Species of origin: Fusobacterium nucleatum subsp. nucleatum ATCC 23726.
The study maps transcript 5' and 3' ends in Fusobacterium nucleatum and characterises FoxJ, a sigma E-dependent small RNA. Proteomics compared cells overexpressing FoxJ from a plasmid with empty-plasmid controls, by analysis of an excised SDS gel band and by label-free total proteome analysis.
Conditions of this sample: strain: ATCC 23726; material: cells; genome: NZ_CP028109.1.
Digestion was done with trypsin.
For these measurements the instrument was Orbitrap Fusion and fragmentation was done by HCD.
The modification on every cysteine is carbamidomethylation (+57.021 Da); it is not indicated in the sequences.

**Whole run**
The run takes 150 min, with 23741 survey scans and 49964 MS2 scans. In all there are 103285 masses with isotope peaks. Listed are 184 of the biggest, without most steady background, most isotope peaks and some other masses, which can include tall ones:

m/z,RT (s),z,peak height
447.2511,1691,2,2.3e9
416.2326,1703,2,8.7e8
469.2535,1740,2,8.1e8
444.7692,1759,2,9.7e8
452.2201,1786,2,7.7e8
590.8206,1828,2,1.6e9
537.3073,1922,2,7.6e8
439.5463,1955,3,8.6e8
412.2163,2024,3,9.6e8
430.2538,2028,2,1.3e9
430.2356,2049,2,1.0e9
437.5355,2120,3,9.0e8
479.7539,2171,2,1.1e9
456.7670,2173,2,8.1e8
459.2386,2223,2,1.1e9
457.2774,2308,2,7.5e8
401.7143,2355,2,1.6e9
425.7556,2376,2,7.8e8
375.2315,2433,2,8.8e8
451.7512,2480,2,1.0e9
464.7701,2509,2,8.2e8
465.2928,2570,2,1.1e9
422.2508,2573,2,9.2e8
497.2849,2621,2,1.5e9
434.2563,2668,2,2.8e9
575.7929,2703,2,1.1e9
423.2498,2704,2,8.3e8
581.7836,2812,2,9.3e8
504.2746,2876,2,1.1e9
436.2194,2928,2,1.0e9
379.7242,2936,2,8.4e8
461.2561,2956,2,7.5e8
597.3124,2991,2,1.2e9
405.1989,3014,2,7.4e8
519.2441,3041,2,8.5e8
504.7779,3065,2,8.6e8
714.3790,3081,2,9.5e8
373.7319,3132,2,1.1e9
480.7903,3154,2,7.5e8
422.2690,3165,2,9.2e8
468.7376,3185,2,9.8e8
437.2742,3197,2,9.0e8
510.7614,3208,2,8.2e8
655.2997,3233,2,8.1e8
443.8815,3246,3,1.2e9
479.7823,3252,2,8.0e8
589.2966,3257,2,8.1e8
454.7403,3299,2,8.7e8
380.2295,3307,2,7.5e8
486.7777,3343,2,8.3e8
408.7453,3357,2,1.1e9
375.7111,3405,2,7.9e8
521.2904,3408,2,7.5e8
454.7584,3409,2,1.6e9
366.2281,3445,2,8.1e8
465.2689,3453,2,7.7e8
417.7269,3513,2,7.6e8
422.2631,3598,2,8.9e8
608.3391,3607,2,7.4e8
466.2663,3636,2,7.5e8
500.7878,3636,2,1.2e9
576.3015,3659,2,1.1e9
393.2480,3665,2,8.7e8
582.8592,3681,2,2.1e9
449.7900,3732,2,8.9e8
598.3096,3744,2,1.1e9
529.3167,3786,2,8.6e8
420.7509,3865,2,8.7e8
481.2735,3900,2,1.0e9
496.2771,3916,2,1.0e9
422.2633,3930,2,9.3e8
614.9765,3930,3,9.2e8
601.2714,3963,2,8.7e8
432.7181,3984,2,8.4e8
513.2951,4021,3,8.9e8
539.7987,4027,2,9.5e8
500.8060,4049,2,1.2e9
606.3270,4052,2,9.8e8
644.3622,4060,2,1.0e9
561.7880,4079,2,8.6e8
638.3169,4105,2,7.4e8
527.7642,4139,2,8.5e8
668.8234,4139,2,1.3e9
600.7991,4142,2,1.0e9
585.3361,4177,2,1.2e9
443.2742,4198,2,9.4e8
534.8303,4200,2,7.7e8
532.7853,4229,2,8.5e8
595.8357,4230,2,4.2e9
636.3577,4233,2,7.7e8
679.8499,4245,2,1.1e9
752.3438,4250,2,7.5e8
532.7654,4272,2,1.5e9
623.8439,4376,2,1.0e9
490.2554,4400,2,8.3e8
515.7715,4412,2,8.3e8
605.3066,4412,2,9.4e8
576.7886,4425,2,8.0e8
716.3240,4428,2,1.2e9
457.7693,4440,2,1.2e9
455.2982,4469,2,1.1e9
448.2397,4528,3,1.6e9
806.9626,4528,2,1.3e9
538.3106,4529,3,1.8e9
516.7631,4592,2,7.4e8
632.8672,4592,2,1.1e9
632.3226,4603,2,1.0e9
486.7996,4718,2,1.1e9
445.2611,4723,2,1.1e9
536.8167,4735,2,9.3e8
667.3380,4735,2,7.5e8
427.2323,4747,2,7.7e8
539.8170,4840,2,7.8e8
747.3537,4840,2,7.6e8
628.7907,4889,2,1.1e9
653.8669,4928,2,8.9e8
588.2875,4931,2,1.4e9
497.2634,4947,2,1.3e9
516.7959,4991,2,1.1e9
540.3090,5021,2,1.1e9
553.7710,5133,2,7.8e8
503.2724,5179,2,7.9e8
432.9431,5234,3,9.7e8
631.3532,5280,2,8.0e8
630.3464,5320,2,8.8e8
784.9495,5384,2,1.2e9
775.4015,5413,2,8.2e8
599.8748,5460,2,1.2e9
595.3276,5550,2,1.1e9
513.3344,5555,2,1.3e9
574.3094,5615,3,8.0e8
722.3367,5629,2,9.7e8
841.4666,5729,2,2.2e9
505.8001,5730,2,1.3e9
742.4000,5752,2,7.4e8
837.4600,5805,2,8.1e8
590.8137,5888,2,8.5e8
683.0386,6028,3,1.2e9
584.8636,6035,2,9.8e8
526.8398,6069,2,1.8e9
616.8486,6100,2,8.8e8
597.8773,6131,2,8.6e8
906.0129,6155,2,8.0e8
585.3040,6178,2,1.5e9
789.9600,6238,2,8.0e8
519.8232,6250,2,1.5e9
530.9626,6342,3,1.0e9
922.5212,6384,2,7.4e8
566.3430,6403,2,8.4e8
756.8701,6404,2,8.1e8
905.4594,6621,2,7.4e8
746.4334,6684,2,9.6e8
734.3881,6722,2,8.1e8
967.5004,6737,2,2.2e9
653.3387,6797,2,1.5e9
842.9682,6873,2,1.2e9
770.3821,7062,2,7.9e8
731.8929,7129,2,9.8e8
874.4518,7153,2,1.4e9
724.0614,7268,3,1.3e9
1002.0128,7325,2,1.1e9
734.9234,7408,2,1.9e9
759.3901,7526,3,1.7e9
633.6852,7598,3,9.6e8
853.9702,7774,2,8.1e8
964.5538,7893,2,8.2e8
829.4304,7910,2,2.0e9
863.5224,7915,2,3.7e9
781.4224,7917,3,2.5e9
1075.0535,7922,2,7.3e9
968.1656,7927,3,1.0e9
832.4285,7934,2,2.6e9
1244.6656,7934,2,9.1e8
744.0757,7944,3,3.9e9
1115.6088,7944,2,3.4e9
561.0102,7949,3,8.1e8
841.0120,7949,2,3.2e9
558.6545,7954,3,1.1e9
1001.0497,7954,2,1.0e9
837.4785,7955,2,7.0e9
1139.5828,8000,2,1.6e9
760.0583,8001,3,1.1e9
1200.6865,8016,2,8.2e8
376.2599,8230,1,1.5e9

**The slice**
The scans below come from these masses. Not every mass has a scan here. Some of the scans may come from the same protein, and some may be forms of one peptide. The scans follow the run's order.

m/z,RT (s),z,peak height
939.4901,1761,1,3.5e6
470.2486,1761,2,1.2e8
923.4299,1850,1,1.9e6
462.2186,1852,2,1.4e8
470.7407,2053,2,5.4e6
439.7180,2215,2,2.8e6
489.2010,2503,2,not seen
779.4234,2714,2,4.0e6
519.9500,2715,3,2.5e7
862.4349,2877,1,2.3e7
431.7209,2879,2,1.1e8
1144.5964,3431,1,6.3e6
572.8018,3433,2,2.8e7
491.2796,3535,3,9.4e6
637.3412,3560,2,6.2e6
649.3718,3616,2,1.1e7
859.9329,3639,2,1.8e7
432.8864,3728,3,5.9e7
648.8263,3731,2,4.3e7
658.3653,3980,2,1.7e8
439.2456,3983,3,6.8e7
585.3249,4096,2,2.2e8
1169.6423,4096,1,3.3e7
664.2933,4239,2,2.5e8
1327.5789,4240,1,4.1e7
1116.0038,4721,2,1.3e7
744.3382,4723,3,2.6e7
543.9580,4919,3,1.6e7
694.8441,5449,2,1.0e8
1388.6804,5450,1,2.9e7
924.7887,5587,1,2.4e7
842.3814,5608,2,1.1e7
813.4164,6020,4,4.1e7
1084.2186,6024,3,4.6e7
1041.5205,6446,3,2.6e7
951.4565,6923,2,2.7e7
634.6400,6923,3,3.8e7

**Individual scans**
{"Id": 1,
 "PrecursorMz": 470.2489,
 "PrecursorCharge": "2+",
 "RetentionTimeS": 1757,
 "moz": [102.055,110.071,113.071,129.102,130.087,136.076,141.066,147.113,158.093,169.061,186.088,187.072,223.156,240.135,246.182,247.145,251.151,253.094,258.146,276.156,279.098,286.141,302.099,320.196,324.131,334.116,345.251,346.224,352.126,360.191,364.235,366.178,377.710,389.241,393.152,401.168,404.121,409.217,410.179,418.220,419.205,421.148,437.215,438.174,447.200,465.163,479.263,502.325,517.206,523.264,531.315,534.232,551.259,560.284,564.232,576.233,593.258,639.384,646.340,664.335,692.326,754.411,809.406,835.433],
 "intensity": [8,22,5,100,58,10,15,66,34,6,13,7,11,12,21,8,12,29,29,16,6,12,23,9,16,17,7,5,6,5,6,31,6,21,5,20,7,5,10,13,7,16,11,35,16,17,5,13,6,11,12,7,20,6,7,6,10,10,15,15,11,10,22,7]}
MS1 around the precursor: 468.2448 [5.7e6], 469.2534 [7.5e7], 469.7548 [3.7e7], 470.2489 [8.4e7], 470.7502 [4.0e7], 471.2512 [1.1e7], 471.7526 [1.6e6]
Hits:
* NADHIIEK (confidence 99%)
Assigned peaks: 147.11 y1, 276.16 y2, 389.24 y3, 502.33 y4, 639.38 y5, 320.20 y5^2, 754.41 y6, 377.71 y6^2, 186.09 b2, 438.17 b4, 551.26 b5, 129.10 y1-H2O, 130.09 y1-NH3, 258.15 y2-H2O, 169.06 b2-NH3, 421.15 b4-NH3, 534.23 b5-NH3, 158.09 a2, 410.18 a4, 523.26 a5, 187.07 int(AD), 223.16 int(HI-CO), 251.15 int(HI), 253.09 int(DH), 324.13 int(ADH), 364.24 int(HII), 366.18 int(DHI), 437.22 int(ADHI), 479.26 int(DHII), 102.06 immonium E, 110.07 immonium H
Probably co-isolated: KYDGEVVK, charge 2, m/z 469.25; its peaks: 246.18 y2, 345.25 y3, 531.32 y5, 593.26 b5, 646.34 y6, 692.33 b6, 809.41 y7

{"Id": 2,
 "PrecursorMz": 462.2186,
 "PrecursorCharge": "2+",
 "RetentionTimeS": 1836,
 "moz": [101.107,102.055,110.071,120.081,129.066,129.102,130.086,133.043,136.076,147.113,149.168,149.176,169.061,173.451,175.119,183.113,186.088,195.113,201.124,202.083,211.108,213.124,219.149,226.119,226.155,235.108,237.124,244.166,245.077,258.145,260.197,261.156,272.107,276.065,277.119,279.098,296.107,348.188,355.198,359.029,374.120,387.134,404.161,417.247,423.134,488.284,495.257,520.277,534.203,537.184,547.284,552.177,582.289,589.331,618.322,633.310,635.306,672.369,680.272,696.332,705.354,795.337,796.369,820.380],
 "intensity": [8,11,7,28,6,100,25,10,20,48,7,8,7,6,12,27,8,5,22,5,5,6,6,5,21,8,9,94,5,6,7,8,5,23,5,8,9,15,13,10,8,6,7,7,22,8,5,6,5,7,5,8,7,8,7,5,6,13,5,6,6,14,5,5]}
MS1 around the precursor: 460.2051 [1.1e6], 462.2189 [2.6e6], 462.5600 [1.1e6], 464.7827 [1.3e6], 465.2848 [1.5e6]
Hits:
* KCDFEPK (confidence 99%)
Assigned peaks: 147.11 y1, 244.17 y2, 520.28 y4, 635.31 y5, 795.34 y6, 404.16 b3, 680.27 b5, 129.10 y1-H2O, 130.09 y1-NH3, 226.16 y2-H2O, 355.20 y3-H2O, 272.11 b2-NH3, 387.13 b3-NH3, 534.20 b4-NH3, 101.11 a1, 423.13 int(CDF), 552.18 int(CDFE), 102.06 immonium E, 120.08 immonium F, 133.04 immonium C(cam)

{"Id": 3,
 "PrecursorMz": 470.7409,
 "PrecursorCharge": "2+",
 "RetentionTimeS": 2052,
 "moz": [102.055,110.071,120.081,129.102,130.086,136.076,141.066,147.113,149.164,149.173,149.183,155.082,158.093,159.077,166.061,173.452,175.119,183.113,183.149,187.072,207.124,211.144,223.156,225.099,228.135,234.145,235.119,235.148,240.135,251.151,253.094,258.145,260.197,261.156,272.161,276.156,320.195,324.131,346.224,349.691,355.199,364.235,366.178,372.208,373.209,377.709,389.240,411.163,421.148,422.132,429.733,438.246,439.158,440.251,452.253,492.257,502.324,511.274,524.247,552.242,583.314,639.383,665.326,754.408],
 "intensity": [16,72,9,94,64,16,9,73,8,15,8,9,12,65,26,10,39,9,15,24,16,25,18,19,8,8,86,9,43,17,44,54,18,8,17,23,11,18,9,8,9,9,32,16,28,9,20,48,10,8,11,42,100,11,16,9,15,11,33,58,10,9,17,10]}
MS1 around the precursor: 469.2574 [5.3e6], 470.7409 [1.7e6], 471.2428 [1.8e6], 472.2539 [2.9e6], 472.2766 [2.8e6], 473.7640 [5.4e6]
Compared with scan 1, the neutral mass is about 0.98 Da heavier. Shared peaks include scan 1's y1, y2, y3, y4, y5, y5^2, y6 and y6^2. Shifted by that mass: that scan's b2 to 187.07, b4 to 439.16, b5 to 552.24.
Hits:
* N(deam)ADHIIEK (confidence 98%)
Assigned peaks: 147.11 y1, 276.16 y2, 389.24 y3, 502.32 y4, 639.38 y5, 320.20 y5^2, 754.41 y6, 377.71 y6^2, 187.07 b2, 439.16 b4, 552.24 b5, 665.33 b6, 129.10 y1-H2O, 130.09 y1-NH3, 258.15 y2-H2O, 421.15 b4-H2O, 422.13 b4-NH3, 159.08 a2, 411.16 a4, 524.25 a5, 223.16 int(HI-CO), 225.10 int(DH-CO), 251.15 int(HI), 253.09 int(DH), 324.13 int(ADH), 364.24 int(HII), 366.18 int(DHI), 102.06 immonium E, 110.07 immonium H

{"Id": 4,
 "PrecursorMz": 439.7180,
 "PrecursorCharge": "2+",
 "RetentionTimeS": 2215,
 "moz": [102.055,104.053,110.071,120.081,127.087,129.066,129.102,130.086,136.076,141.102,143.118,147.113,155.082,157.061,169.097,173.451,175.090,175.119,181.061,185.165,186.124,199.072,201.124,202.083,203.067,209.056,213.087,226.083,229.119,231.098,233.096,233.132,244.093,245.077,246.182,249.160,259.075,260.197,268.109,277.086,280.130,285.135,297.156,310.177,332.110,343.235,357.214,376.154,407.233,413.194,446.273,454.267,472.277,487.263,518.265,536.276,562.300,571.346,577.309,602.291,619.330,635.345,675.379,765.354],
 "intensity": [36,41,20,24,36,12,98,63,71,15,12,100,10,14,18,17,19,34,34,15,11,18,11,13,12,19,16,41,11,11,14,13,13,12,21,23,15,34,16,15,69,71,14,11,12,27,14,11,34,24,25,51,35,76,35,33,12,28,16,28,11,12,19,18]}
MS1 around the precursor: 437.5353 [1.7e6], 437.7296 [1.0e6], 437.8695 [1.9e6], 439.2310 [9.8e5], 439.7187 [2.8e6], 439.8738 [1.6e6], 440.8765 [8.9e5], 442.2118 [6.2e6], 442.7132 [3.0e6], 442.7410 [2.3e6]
Hits:
* ENVEM(ox)LK (confidence 99%)
Assigned peaks: 147.11 y1, 260.20 y2, 407.23 y3, 536.28 y4, 635.35 y5, 244.09 b2, 129.10 y1-H2O, 130.09 y1-NH3, 343.24 y3-CH4SO, 472.28 y4-CH4SO, 518.27 y4-H2O, 571.35 y5-CH4SO, 226.08 b2-H2O, 102.06 a1, 376.15 int(VEM(ox)), 104.05 immonium M

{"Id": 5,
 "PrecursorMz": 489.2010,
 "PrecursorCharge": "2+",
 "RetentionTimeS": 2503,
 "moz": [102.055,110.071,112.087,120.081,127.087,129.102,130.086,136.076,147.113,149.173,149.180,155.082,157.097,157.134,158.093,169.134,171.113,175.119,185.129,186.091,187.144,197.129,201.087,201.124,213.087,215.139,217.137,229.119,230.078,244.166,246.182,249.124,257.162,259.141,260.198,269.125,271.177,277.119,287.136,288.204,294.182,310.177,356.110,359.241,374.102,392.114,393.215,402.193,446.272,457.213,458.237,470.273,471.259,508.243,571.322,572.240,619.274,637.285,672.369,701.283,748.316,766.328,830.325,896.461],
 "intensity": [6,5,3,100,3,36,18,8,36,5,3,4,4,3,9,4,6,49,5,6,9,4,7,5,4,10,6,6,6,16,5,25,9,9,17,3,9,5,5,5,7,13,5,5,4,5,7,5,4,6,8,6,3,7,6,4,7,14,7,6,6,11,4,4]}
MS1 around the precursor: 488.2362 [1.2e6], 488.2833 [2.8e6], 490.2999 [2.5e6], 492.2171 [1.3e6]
Hits:
* FEEDM(ox)YK (confidence 99%)
Assigned peaks: 147.11 y1, 310.18 y2, 457.21 y3, 572.24 y4, 701.28 y5, 830.33 y6, 277.12 b2, 129.10 y1-H2O, 130.09 y1-NH3, 393.22 y3-CH4SO, 508.24 y4-CH4SO, 637.29 y5-CH4SO, 766.33 y6-CH4SO, 249.12 a2, 374.10 int(EDM(ox)-H2O), 392.11 int(EDM(ox)), 102.06 immonium E, 120.08 immonium F, 136.08 immonium Y

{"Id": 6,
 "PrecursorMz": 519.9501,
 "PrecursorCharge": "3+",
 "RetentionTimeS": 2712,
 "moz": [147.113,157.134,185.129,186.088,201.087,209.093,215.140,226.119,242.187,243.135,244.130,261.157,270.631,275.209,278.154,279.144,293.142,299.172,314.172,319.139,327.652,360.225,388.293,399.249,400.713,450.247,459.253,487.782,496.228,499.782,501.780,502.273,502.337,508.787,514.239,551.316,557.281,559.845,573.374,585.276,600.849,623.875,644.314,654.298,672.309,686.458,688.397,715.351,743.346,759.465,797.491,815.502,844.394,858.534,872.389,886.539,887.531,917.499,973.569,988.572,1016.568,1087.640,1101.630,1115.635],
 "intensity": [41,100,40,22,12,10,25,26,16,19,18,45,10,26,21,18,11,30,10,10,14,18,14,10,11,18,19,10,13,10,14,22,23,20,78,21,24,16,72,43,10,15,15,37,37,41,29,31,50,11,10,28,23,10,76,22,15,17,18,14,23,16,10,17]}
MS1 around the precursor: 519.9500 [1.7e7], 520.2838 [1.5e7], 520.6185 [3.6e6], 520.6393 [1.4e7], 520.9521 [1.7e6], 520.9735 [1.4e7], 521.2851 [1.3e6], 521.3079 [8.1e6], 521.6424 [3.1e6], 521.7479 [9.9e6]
Hits:
* ERNNASAEIANLKK (confidence 99%)
Assigned peaks: 147.11 y1, 275.21 y2, 388.29 y3, 502.34 y4, 573.37 y5, 686.46 y6, 815.50 y7, 886.54 y8, 973.57 y9, 514.24 b4, 585.28 b5, 293.14 b5^2, 672.31 b6, 743.35 b7, 872.39 b8, 797.49 y7-H2O, 399.25 y7-H2O^2, 496.23 b4-H2O, 654.30 b6-H2O, 327.65 b6-H2O^2, 557.28 a5, 644.31 a6, 715.35 a7, 844.39 a8, 157.13 int(IA-CO), 185.13 int(IA), 186.09 int(NA), 201.09 int(AE), 215.14 int(EI-CO), 242.19 int(LK), 243.14 int(EI), 299.17 int(IAN), 314.17 int(AEI)

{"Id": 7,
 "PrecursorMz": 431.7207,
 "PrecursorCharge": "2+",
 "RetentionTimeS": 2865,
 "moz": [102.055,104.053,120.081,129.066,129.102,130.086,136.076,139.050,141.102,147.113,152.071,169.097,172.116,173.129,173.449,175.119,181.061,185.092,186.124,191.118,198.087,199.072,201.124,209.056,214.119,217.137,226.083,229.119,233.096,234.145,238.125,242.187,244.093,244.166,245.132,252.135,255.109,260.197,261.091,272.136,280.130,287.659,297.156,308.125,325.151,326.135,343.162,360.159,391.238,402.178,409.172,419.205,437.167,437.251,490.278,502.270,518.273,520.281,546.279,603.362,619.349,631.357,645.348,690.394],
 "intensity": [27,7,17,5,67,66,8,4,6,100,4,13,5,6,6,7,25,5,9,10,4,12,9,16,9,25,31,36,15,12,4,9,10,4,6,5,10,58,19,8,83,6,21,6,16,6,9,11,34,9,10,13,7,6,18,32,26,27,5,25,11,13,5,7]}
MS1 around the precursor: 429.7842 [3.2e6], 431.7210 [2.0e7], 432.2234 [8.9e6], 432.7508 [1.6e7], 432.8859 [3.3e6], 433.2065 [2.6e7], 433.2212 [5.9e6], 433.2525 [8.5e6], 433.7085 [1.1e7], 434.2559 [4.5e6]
Relative to scan 4, this peptide measures about 15.99 Da lighter. Recurring here: scan 4's b2, y1 and y2. Moved by the same mass: that scan's y3 to 391.24, y4 to 520.28, y5 to 619.35.
Hits:
* ENVEMLK (confidence 99%)
Assigned peaks: 147.11 y1, 260.20 y2, 391.24 y3, 520.28 y4, 619.35 y5, 244.09 b2, 343.16 b3, 129.10 y1-H2O, 130.09 y1-NH3, 242.19 y2-H2O, 502.27 y4-H2O, 226.08 b2-H2O, 325.15 b3-H2O, 326.14 b3-NH3, 102.06 a1, 360.16 int(VEM), 104.05 immonium M

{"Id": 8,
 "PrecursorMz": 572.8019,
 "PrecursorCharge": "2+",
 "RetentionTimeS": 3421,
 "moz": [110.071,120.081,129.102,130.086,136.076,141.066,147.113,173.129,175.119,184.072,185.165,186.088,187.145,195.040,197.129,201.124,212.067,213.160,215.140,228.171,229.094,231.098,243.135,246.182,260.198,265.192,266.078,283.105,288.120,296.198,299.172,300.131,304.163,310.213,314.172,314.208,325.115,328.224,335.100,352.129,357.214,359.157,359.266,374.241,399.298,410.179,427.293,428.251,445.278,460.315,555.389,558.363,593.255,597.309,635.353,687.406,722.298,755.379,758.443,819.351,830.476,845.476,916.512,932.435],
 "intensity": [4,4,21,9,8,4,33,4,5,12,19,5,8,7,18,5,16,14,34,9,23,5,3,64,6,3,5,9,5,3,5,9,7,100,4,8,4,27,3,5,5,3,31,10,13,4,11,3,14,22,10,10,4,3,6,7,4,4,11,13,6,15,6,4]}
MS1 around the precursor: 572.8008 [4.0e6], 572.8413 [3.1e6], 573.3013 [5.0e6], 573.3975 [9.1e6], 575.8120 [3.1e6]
Hits:
* NNASAEIANLK (confidence 99%)
Assigned peaks: 147.11 y1, 260.20 y2, 374.24 y3, 445.28 y4, 558.36 y5, 687.41 y6, 758.44 y7, 845.48 y8, 916.51 y9, 229.09 b2, 300.13 b3, 129.10 y1-H2O, 130.09 y1-NH3, 357.21 y3-NH3, 428.25 y4-NH3, 212.07 b2-NH3, 283.11 b3-NH3, 288.12 int(SAE), 299.17 int(IAN), 314.17 int(AEI), 359.16 int(ASAE)

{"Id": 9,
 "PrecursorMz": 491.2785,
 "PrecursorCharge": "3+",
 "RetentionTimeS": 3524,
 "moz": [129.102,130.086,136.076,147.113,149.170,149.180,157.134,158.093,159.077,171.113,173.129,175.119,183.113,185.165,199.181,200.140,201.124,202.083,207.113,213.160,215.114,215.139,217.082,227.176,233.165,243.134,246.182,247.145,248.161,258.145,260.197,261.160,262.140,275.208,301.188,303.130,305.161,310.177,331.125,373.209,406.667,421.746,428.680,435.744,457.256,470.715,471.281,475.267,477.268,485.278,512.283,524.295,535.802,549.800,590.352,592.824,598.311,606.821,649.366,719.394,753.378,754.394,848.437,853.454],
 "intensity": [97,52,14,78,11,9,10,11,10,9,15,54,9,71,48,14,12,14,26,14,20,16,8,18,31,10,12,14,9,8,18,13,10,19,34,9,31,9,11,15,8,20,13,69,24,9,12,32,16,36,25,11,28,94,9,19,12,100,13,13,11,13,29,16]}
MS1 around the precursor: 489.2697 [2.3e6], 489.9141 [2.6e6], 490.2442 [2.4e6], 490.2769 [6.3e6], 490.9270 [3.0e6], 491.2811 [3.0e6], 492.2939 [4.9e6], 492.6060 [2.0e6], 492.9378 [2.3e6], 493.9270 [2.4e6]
Hits:
* RREVLSEVENLK (confidence 90%)
Assigned peaks: 147.11 y1, 260.20 y2, 435.74 b7^2, 485.28 b8^2, 549.80 b9^2, 606.82 b10^2, 129.10 y1-H2O, 130.09 y1-NH3, 457.26 y8-H2O^2, 649.37 y11-H2O^2, 524.30 b4-NH3, 853.45 b7-NH3, 598.31 b10-NH3^2

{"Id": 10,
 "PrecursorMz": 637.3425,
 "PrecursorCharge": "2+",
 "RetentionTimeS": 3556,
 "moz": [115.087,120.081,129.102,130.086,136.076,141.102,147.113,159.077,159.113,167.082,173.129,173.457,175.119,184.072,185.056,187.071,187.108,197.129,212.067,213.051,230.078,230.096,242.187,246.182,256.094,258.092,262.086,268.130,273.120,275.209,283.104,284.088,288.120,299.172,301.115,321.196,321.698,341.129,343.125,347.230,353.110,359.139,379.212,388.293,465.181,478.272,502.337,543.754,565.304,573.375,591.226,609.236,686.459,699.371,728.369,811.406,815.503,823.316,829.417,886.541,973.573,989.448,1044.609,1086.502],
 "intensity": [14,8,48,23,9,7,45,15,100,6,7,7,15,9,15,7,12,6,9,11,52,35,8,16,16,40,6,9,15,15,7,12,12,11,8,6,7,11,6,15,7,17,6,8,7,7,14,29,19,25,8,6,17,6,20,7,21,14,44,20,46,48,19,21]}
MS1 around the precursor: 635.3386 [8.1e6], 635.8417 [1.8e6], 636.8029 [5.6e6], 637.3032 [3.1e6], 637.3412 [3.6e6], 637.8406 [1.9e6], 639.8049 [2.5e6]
Compared with scan 6, the neutral mass is about 284.16 Da lighter. Shared peaks include that scan's y2, y3, y4, y5, y6, y7, y8 and y9. Moved by the same mass: scan 6's b4 to 230.08 (b2 here), b5 to 301.12 (b3 here).
Hits:
* NN(deam)ASAEIANLKK (confidence 80%)
* N(deam)NASAEIANLKK (confidence 15%)
Same sequence; the site is what is uncertain.
Assigned peaks (top candidate): 147.11 y1, 275.21 y2, 388.29 y3, 502.34 y4, 573.38 y5, 686.46 y6, 815.50 y7, 886.54 y8, 973.57 y9, 1044.61 y10, 230.08 b2, 301.12 b3, 129.10 y1-H2O, 130.09 y1-NH3, 212.07 b2-H2O, 213.05 b2-NH3, 283.10 b3-H2O, 284.09 b3-NH3, 273.12 a3, 288.12 int(SAE), 299.17 int(IAN)

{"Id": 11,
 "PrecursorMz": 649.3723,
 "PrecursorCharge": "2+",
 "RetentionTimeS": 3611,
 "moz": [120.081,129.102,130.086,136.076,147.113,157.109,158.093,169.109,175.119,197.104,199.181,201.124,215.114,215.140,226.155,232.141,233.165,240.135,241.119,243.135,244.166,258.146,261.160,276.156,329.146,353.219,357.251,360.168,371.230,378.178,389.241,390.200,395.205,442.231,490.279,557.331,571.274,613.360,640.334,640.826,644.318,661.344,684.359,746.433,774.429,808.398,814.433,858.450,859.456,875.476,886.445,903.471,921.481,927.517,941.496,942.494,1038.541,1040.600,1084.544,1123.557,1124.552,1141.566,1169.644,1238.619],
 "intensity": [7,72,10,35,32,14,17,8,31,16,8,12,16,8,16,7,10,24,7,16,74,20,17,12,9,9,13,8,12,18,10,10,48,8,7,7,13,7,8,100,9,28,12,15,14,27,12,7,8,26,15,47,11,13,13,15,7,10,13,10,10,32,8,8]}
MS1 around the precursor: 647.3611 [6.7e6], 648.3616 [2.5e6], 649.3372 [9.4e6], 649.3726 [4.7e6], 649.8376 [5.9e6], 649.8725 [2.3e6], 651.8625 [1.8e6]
Hits:
* KEILEQAELPK (confidence 99%)
Assigned peaks: 147.11 y1, 244.17 y2, 357.25 y3, 557.33 y5, 814.43 y7, 927.52 y8, 1040.60 y9, 1169.64 y10, 258.15 b2, 371.23 b3, 613.36 b5, 941.50 b8, 129.10 y1-H2O, 130.09 y1-NH3, 226.16 y2-H2O, 240.14 b2-H2O, 241.12 b2-NH3, 353.22 b3-H2O, 329.15 int(EQA), 442.23 int(LEQA), 942.49 b8 isotope
Probably co-isolated: RGYIGNLEYGR, charge 2, m/z 649.34; its peaks: 175.12 y1, 232.14 y2, 395.21 y3, 490.28 b4, 661.34 b6, 774.43 b7, 808.40 y7, 903.47 b8, 921.48 y8, 1084.54 y9, 1123.56 b10, 1141.57 y10

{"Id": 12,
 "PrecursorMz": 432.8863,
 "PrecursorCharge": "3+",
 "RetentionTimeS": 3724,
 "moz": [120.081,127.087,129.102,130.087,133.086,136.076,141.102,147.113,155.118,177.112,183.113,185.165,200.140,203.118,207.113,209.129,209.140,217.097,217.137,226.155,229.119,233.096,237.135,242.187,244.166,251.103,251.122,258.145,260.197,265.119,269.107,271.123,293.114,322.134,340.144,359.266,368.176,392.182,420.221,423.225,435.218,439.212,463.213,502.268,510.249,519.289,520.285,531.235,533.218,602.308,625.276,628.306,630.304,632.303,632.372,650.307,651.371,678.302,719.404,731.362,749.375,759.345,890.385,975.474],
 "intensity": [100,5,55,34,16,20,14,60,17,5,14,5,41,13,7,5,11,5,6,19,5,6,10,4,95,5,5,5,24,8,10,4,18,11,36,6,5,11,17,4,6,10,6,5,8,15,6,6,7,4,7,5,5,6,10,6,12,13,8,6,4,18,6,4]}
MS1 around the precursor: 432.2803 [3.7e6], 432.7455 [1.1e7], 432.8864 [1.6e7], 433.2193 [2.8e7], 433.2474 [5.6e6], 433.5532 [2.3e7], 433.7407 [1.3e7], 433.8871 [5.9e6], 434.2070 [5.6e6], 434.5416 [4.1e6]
Compared with scan 7, this peptide measures about 434.21 Da heavier. Shared peaks include scan 7's y1, y2 and y4. Moved by the same mass: scan 7's b2 to 678.30 (b5 here).
Hits:
* FMRENVEMLK (confidence 99%)
Assigned peaks: 147.11 y1, 260.20 y2, 520.29 y4, 435.22 b3, 678.30 b5, 129.10 y1-H2O, 130.09 y1-NH3, 242.19 y2-H2O, 502.27 y4-H2O, 251.12 a2, 650.31 a5, 531.24 int(MREN), 120.08 immonium F

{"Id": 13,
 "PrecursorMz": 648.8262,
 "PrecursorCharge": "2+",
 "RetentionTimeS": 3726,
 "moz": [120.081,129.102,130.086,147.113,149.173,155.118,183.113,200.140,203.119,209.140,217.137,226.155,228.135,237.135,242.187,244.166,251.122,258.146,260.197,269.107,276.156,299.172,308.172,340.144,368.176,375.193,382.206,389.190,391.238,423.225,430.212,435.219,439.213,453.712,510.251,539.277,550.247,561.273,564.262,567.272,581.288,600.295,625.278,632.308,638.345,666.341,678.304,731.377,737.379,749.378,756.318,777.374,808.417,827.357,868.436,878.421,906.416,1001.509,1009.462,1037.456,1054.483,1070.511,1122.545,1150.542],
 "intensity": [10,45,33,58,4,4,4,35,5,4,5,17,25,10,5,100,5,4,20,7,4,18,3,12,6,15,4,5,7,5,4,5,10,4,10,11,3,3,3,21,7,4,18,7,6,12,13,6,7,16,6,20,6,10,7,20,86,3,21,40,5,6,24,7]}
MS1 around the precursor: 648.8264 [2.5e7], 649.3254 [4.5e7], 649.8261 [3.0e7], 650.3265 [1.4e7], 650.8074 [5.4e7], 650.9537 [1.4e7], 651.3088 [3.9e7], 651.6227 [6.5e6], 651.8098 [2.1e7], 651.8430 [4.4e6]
Same neutral mass as scan 12, in a different charge state and at about the same time. Recurring here: that scan's b3, b5, y1 and y2.
Hits:
* FMRENVEMLK (confidence 99%)
Assigned peaks: 147.11 y1, 260.20 y2, 391.24 y3, 435.22 b3, 564.26 b4, 678.30 b5, 777.37 b6, 389.19 b6^2, 906.42 b7, 453.71 b7^2, 1037.46 b8, 1150.54 b9, 129.10 y1-H2O, 130.09 y1-NH3, 242.19 y2-H2O, 1001.51 y8-NH3, 251.12 a2, 749.38 a6, 878.42 a7, 1009.46 a8, 1122.55 a9, 120.08 immonium F

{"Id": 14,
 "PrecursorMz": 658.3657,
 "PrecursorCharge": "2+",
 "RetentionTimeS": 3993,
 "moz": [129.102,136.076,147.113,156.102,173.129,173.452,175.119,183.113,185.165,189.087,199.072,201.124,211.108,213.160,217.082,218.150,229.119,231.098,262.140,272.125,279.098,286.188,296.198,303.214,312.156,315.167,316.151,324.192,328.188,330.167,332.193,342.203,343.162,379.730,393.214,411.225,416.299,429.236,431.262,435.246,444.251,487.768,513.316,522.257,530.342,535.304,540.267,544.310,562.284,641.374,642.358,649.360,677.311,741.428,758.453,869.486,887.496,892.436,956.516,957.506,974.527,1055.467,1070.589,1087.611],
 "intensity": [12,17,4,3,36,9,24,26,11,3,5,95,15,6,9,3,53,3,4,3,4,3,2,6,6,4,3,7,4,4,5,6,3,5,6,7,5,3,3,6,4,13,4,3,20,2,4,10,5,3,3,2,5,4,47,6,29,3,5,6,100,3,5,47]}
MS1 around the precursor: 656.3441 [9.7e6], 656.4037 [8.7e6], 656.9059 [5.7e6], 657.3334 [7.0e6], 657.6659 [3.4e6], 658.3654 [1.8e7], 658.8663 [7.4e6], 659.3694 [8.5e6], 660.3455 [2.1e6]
Hits:
* EVLSEVENLKR (confidence 99%)
Assigned peaks: 175.12 y1, 303.21 y2, 416.30 y3, 530.34 y4, 758.45 y6, 379.73 y6^2, 887.50 y7, 444.25 y7^2, 974.53 y8, 487.77 y8^2, 1087.61 y9, 544.31 y9^2, 229.12 b2, 342.20 b3, 429.24 b4, 286.19 y2-NH3, 513.32 y4-NH3, 641.37 y5-H2O, 642.36 y5-NH3, 741.43 y6-NH3, 869.49 y7-H2O, 435.25 y7-H2O^2, 956.52 y8-H2O, 957.51 y8-NH3, 1070.59 y9-NH3, 535.30 y9-H2O^2, 211.11 b2-H2O, 324.19 b3-H2O, 411.23 b4-H2O, 540.27 b5-H2O, 201.12 a2, 649.36 parent-H2O^2, 185.17 int(VL-CO), 189.09 int(SE-CO), 199.07 int(SE-H2O), 213.16 int(VL), 217.08 int(SE), 312.16 int(LSE-H2O), 316.15 int(SEV), 330.17 int(LSE), 343.16 int(VEN)

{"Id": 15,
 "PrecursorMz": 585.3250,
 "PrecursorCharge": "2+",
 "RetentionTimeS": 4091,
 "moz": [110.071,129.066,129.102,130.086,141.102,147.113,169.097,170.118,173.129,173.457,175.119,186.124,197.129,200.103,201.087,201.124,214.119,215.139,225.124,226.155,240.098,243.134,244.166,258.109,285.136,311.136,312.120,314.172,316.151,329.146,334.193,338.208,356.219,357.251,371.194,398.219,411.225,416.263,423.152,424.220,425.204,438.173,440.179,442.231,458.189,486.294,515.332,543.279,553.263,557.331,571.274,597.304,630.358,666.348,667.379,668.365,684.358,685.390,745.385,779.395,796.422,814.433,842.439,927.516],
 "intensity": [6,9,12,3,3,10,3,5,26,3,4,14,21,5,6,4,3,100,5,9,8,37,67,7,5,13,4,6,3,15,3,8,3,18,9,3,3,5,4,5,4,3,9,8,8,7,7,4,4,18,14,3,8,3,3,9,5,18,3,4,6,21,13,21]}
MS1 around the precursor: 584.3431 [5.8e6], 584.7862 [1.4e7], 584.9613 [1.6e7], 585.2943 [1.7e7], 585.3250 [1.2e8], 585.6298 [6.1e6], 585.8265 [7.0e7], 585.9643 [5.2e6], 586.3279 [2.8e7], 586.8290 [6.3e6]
Relative to scan 11, this peptide measures about 128.09 Da lighter. Shared peaks include scan 11's y1, y2, y3, y5, y7 and y8. Shifted by that mass: scan 11's b3 to 243.13 (b2 here).
Hits:
* EILEQAELPK (confidence 99%)
Assigned peaks: 147.11 y1, 244.17 y2, 357.25 y3, 486.29 y4, 557.33 y5, 685.39 y6, 814.43 y7, 927.52 y8, 243.13 b2, 356.22 b3, 684.36 b6, 129.10 y1-H2O, 130.09 y1-NH3, 226.16 y2-H2O, 667.38 y6-H2O, 668.37 y6-NH3, 334.19 y6-H2O^2, 796.42 y7-H2O, 225.12 b2-H2O, 338.21 b3-H2O, 666.35 b6-H2O, 215.14 a2, 200.10 int(QA), 201.09 int(AE), 240.10 int(EQ-H2O), 258.11 int(EQ), 311.14 int(EQA-H2O), 314.17 int(AEL), 329.15 int(EQA), 371.19 int(LEQ), 411.23 int(AELP), 442.23 int(LEQA), 458.19 int(EQAE)
Probably co-isolated: NVIFHQGDPDDVIQR, charge 3, m/z 584.96; its peaks: 175.12 y1, 214.12 b2, 416.26 y3, 515.33 y4, 630.36 y5, 745.39 y6, 842.44 y7

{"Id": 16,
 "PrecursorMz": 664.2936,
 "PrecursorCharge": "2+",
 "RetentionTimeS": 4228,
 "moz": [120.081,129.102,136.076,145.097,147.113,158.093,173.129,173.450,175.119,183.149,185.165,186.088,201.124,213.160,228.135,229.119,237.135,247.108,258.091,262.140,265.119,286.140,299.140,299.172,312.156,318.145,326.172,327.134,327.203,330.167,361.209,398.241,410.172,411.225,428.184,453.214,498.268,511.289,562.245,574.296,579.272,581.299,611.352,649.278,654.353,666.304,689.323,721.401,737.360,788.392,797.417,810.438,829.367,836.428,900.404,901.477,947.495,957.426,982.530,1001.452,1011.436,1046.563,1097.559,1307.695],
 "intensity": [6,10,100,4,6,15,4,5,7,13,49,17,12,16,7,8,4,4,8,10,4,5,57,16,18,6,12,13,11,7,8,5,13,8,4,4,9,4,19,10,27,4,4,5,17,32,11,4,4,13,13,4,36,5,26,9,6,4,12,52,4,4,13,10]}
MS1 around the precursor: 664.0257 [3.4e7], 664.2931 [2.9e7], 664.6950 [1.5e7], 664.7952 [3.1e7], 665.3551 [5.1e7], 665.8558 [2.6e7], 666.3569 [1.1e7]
Hits:
* YYTAYSPCFR (confidence 99%)
Assigned peaks: 175.12 y1, 579.27 y4, 666.30 y5, 829.37 y6, 900.40 y7, 1001.45 y8, 327.13 b2, 428.18 b3, 158.09 y1-NH3, 562.25 y4-NH3, 649.28 y5-NH3, 410.17 b3-H2O, 299.14 a2, 247.11 int(YT-H2O), 258.09 int(PC), 265.12 int(YT), 120.08 immonium F, 136.08 immonium Y
Probably co-isolated: VINALGDPIDGKGEIHVDK, charge 3, m/z 664.03; its peaks: 147.11 y1, 213.16 b2, 262.14 y2, 327.20 b3, 361.21 y3, 398.24 b4, 498.27 y4, 611.35 y5, 797.42 y7, 982.53 y9, 1097.56 y10, 1307.70 y12

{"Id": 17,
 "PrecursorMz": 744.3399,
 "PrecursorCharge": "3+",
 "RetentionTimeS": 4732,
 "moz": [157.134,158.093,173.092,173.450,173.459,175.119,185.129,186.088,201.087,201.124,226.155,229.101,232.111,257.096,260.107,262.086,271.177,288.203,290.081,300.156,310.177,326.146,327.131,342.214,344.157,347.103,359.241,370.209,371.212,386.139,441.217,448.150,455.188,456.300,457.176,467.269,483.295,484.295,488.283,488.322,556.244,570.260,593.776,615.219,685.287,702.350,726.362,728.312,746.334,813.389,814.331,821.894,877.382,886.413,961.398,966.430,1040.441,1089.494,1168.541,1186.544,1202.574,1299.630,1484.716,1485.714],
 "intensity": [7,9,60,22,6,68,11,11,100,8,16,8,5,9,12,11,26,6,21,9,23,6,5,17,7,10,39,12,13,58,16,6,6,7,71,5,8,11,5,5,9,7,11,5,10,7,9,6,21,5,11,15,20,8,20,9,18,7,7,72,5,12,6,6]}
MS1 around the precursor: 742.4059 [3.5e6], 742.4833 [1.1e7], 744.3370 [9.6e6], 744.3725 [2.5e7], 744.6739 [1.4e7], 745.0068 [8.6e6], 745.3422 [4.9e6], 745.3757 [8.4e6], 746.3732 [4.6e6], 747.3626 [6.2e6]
Hits:
* AEVCEGTGQLPKFEEDMYK (confidence 99%)
Assigned peaks: 310.18 y2, 441.22 y3, 556.24 y4, 685.29 y5, 814.33 y6, 961.40 y7, 1089.49 y8, 1186.54 y9, 593.78 y9^2, 1299.63 y10, 1484.72 y12, 821.89 y14^2, 886.41 y15^2, 966.43 y16^2, 201.09 b2, 300.16 b3, 1168.54 y9-H2O, 173.09 a2, 344.16 int(GTGQ), 347.10 int(CEG), 448.15 int(CEGT), 746.33 int(PKFEED), 1485.71 y12 isotope

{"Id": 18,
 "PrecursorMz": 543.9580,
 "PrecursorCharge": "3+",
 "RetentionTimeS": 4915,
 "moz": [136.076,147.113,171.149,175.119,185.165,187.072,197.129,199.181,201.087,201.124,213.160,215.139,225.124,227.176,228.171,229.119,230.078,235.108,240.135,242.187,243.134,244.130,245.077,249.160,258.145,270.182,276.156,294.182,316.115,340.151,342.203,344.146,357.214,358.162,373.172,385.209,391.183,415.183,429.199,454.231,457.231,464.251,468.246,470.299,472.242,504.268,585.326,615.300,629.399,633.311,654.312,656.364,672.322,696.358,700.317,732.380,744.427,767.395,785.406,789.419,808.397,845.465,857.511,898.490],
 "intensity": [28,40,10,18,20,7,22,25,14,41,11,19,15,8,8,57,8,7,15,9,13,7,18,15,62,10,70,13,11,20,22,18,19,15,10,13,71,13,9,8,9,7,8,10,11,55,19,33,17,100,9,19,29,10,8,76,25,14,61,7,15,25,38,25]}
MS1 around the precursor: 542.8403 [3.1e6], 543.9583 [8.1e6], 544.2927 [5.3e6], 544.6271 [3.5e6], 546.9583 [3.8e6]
Hits:
* IKDLDAELVEIDEK (confidence 99%)
Assigned peaks: 147.11 y1, 276.16 y2, 391.18 y3, 504.27 y4, 633.31 y5, 732.38 y6, 845.47 y7, 242.19 b2, 357.21 b3, 470.30 b4, 585.33 b5, 656.36 b6, 785.41 b7, 898.49 b8, 258.15 y2-H2O, 373.17 y3-H2O, 615.30 y5-H2O, 767.40 b7-H2O, 185.17 int(LV-CO), 187.07 int(DA), 201.09 int(AE), 201.12 int(DL-CO), 213.16 int(LV), 215.14 int(EL-CO), 225.12 int(EL-H2O), 229.12 int(DL), 243.13 int(EL), 244.13 int(KD), 245.08 int(DE), 316.12 int(DAE), 340.15 int(EID-H2O), 342.20 int(ELV), 344.15 int(DLD), 358.16 int(EID), 415.18 int(DLDA), 429.20 int(LDAE), 457.23 int(VEID), 472.24 int(KDLD)

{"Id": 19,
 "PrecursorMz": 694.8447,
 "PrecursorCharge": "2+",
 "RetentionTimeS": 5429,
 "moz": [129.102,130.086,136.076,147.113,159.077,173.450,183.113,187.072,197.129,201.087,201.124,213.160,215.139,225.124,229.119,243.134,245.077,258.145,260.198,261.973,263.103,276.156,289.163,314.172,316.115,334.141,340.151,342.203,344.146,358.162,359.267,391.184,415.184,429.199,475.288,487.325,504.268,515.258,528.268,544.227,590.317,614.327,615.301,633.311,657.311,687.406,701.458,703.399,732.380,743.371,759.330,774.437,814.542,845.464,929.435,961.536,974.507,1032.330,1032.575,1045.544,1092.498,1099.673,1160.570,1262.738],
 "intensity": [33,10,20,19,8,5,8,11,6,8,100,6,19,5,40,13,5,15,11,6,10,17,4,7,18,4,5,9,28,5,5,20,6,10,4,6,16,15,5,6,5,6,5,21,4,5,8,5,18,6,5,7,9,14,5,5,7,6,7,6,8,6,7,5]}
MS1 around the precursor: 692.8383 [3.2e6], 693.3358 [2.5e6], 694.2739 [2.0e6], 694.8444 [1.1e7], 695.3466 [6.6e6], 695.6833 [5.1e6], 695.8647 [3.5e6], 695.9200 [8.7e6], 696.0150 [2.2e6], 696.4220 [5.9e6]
Compared with scan 18, this peptide measures about 241.18 Da lighter. Recurring here: scan 18's y1, y2, y3, y4, y5, y6 and y7. Moved by the same mass: scan 18's b4 to 229.12 (b2 here), b5 to 344.15 (b3 here), b6 to 415.18 (b4 here), b7 to 544.23 (b5 here), b8 to 657.31 (b6 here).
Hits:
* DLDAELVEIDEK (confidence 99%)
Assigned peaks: 147.11 y1, 276.16 y2, 391.18 y3, 504.27 y4, 633.31 y5, 732.38 y6, 845.46 y7, 974.51 y8, 1045.54 y9, 1160.57 y10, 229.12 b2, 344.15 b3, 415.18 b4, 544.23 b5, 657.31 b6, 129.10 y1-H2O, 130.09 y1-NH3, 258.15 y2-H2O, 615.30 y5-H2O, 201.12 a2, 159.08 int(DA-CO), 187.07 int(DA), 201.09 int(AE), 213.16 int(LV), 215.14 int(EL-CO), 225.12 int(EL-H2O), 243.13 int(EL), 245.08 int(DE), 314.17 int(AEL), 316.12 int(DAE), 340.15 int(EID-H2O), 342.20 int(ELV), 358.16 int(EID), 429.20 int(LDAE)

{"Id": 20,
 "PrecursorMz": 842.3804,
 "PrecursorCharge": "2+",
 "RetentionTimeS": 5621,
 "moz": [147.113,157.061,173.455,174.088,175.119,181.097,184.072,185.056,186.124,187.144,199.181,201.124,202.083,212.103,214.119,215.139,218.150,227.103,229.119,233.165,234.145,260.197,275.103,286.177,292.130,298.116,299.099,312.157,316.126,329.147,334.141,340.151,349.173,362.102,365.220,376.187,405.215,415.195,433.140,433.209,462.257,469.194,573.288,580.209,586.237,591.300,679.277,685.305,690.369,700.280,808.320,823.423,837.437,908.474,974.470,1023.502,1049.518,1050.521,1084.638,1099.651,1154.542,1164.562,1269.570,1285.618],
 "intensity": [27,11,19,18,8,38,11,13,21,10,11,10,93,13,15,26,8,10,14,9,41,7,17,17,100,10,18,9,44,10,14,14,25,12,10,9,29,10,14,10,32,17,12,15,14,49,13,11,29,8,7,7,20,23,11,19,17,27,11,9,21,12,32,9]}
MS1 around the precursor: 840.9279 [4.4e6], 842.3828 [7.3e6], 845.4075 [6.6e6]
Hits:
* NSNVDMDAFVELDSK (confidence 99%)
Assigned peaks: 147.11 y1, 234.15 y2, 349.17 y3, 462.26 y4, 591.30 y5, 690.37 y6, 837.44 y7, 908.47 y8, 1023.50 y9, 1154.54 y10, 1269.57 y11, 202.08 b2, 316.13 b3, 415.20 b4, 573.29 y5-H2O, 184.07 b2-H2O, 185.06 b2-NH3, 298.12 b3-H2O, 299.10 b3-NH3, 174.09 a2, 186.12 int(NV-CO), 201.12 int(VE-CO), 214.12 int(NV), 229.12 int(VE), 329.15 int(NVD), 334.14 int(DAF), 362.10 int(DMD), 376.19 int(FVE), 433.14 int(DMDA), 433.21 int(DAFV)

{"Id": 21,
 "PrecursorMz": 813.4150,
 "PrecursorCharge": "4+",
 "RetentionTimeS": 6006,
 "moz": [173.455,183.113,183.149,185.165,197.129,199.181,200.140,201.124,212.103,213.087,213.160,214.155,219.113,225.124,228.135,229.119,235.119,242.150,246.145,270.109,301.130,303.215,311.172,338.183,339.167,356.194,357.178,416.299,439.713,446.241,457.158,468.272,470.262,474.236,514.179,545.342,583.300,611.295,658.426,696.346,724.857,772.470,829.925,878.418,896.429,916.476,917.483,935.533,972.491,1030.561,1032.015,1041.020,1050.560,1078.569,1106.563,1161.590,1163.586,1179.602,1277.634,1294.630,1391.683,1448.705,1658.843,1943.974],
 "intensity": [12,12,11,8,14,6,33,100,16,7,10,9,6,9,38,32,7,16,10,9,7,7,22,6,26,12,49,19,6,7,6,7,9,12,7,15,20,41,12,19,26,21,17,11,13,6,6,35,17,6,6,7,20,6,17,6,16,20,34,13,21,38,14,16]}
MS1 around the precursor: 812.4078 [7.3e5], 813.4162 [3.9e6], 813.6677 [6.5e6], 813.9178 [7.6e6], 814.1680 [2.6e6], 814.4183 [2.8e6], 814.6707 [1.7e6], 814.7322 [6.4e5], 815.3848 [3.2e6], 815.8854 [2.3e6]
Hits:
* DIQLNIPNVYHPSTPIGPDEDYNLEIRK (confidence 99%)
Assigned peaks: 303.22 y2, 416.30 y3, 545.34 y4, 658.43 y5, 772.47 y6, 935.53 y7, 468.27 y7^2, 1050.56 y8, 1179.60 y9, 1294.63 y10, 1391.68 y11, 696.35 y11^2, 1448.71 y12, 724.86 y12^2, 1658.84 y14, 829.93 y14^2, 1943.97 y17, 972.49 y17^2, 1041.02 y18^2, 1277.63 y22^2, 229.12 b2, 357.18 b3, 470.26 b4, 200.14 y3-NH3^2, 1161.59 y9-H2O, 1032.02 y18-H2O^2, 339.17 b3-H2O, 201.12 a2, 212.10 int(PN), 213.09 int(PD), 214.16 int(IQ-CO), 228.14 int(LN), 235.12 int(HP), 242.15 int(IQ), 270.11 int(GPD), 301.13 int(YH), 311.17 int(PNV), 356.19 int(QLN), 457.16 int(PDED), 474.24 int(PNVY), 611.30 int(PNVYH)

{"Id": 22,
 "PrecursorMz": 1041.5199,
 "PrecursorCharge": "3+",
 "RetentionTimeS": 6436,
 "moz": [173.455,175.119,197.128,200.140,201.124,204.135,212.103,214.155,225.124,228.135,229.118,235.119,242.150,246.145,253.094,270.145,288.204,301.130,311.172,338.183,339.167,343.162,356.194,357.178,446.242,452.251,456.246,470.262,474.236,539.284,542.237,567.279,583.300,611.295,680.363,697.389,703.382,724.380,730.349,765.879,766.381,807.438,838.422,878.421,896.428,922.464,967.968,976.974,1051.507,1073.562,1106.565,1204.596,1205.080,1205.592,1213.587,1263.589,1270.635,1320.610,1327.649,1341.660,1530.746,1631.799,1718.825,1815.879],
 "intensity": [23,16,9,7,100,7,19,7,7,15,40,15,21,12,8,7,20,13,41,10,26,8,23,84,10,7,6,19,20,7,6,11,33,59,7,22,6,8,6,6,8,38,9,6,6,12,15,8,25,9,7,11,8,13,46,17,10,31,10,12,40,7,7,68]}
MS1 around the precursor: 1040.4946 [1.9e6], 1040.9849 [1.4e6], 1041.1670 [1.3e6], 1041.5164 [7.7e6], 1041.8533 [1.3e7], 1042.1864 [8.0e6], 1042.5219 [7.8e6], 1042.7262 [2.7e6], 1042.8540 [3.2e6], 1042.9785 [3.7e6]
Relative to scan 21, the neutral mass is about 128.09 Da lighter. The peaks in common include that scan's b2, b3 and b4. Shifted by that mass: scan 21's y2 to 175.12 (y1 here), y3 to 288.20 (y2 here), y7 to 807.44 (y6 here), y8 to 922.46 (y7 here), y9 to 1051.51 (y8 here).
Hits:
* DIQLNIPNVYHPSTPIGPDEDYNLEIR (confidence 99%)
Assigned peaks: 175.12 y1, 288.20 y2, 807.44 y6, 922.46 y7, 1051.51 y8, 1263.59 y10, 1320.61 y11, 1530.75 y13, 765.88 y13^2, 1631.80 y14, 1718.83 y15, 1815.88 y16, 976.97 y17^2, 1213.59 y21^2, 229.12 b2, 357.18 b3, 470.26 b4, 697.39 b6, 967.97 y17-H2O^2, 1205.08 y21-NH3^2, 339.17 b3-H2O, 452.25 b4-H2O, 567.28 b5-NH3, 680.36 b6-NH3, 201.12 a2, 200.14 int(LN-CO), 212.10 int(PN), 214.16 int(IQ-CO), 228.14 int(LN), 235.12 int(HP), 242.15 int(IQ), 301.13 int(YH), 311.17 int(PNV), 356.19 int(QLN), 474.24 int(PNVY), 611.30 int(PNVYH), 766.38 y13^2 isotope, 1205.59 y21-NH3^2 isotope

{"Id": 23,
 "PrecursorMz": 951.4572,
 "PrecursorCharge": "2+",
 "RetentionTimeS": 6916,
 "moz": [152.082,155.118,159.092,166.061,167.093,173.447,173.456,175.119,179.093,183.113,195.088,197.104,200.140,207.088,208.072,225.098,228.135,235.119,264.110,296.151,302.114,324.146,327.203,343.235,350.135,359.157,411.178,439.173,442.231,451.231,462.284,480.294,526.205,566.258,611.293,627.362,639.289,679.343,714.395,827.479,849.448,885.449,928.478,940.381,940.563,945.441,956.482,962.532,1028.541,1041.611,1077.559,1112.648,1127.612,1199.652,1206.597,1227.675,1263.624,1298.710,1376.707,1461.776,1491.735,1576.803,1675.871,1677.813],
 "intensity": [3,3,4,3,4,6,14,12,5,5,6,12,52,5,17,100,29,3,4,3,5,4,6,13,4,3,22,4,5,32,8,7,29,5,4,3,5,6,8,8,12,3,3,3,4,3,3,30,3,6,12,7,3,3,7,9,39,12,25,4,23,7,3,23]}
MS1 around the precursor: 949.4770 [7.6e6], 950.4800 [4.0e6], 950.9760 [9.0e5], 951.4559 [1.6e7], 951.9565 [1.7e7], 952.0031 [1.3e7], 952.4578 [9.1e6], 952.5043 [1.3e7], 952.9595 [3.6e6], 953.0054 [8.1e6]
Hits:
* SHWDIGEDLGILDFER (confidence 99%)
Assigned peaks: 175.12 y1, 451.23 y3, 566.26 y4, 679.34 y5, 849.45 y7, 962.53 y8, 1077.56 y9, 1206.60 y10, 1263.62 y11, 1376.71 y12, 1491.74 y13, 1677.81 y14, 225.10 b2, 411.18 b3, 526.21 b4, 639.29 b5, 940.38 b8, 207.09 b2-H2O, 197.10 a2, 611.29 a5, 296.15 int(HW-CO), 302.11 int(WD), 324.15 int(HW), 439.17 int(HWD), 159.09 immonium W

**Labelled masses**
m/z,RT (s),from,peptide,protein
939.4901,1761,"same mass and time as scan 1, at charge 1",NADHIIEK,serS
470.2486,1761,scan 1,NADHIIEK,serS
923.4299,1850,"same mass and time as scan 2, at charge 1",KCDFEPK,a variant or close relative of serS
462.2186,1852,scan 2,KCDFEPK,a variant or close relative of serS
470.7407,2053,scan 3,N(deam)ADHIIEK,serS
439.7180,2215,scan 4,ENVEM(ox)LK,serS
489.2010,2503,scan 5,FEEDM(ox)YK,serS
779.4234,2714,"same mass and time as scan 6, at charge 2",ERNNASAEIANLKK,serS
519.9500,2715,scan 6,ERNNASAEIANLKK,serS
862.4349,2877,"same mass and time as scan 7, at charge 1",ENVEMLK,serS
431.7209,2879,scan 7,ENVEMLK,serS
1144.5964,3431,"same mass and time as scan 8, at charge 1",NNASAEIANLK,serS
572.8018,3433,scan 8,NNASAEIANLK,serS
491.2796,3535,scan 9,RREVLSEVENLK,serS
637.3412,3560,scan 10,NN(deam)ASAEIANLKK (site uncertain),serS
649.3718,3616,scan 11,KEILEQAELPK,serS
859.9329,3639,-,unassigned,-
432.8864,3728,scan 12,FMRENVEMLK,serS
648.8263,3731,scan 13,FMRENVEMLK,serS
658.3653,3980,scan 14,EVLSEVENLKR,serS
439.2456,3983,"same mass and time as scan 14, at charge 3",EVLSEVENLKR,serS
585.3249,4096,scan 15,EILEQAELPK,serS
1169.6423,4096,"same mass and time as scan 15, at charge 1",EILEQAELPK,serS
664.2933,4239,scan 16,YYTAYSPCFR,serS
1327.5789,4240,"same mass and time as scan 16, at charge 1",YYTAYSPCFR,serS
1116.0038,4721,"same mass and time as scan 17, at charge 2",AEVCEGTGQLPKFEEDMYK,serS
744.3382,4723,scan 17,AEVCEGTGQLPKFEEDMYK,serS
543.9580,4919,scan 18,IKDLDAELVEIDEK,serS
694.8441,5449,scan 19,DLDAELVEIDEK,serS
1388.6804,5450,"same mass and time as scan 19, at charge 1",DLDAELVEIDEK,serS
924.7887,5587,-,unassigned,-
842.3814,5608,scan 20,NSNVDMDAFVELDSK,serS
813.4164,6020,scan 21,DIQLNIPNVYHPSTPIGPDEDYNLEIRK,serS
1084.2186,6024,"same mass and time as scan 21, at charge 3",DIQLNIPNVYHPSTPIGPDEDYNLEIRK,serS
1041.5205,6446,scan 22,DIQLNIPNVYHPSTPIGPDEDYNLEIR,serS
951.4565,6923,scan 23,SHWDIGEDLGILDFER,serS
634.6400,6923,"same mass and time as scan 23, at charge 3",SHWDIGEDLGILDFER,serS

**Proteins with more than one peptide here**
- Scans 1, 2, 3, 4, 5, 6, 7, 8, 9, 10, 11, 12, 13, 14, 15, 16, 17, 18, 19, 20, 21, 22 and 23: 20 peptides of Serine--tRNA ligase (serS, Q8RH11) or of its close relatives.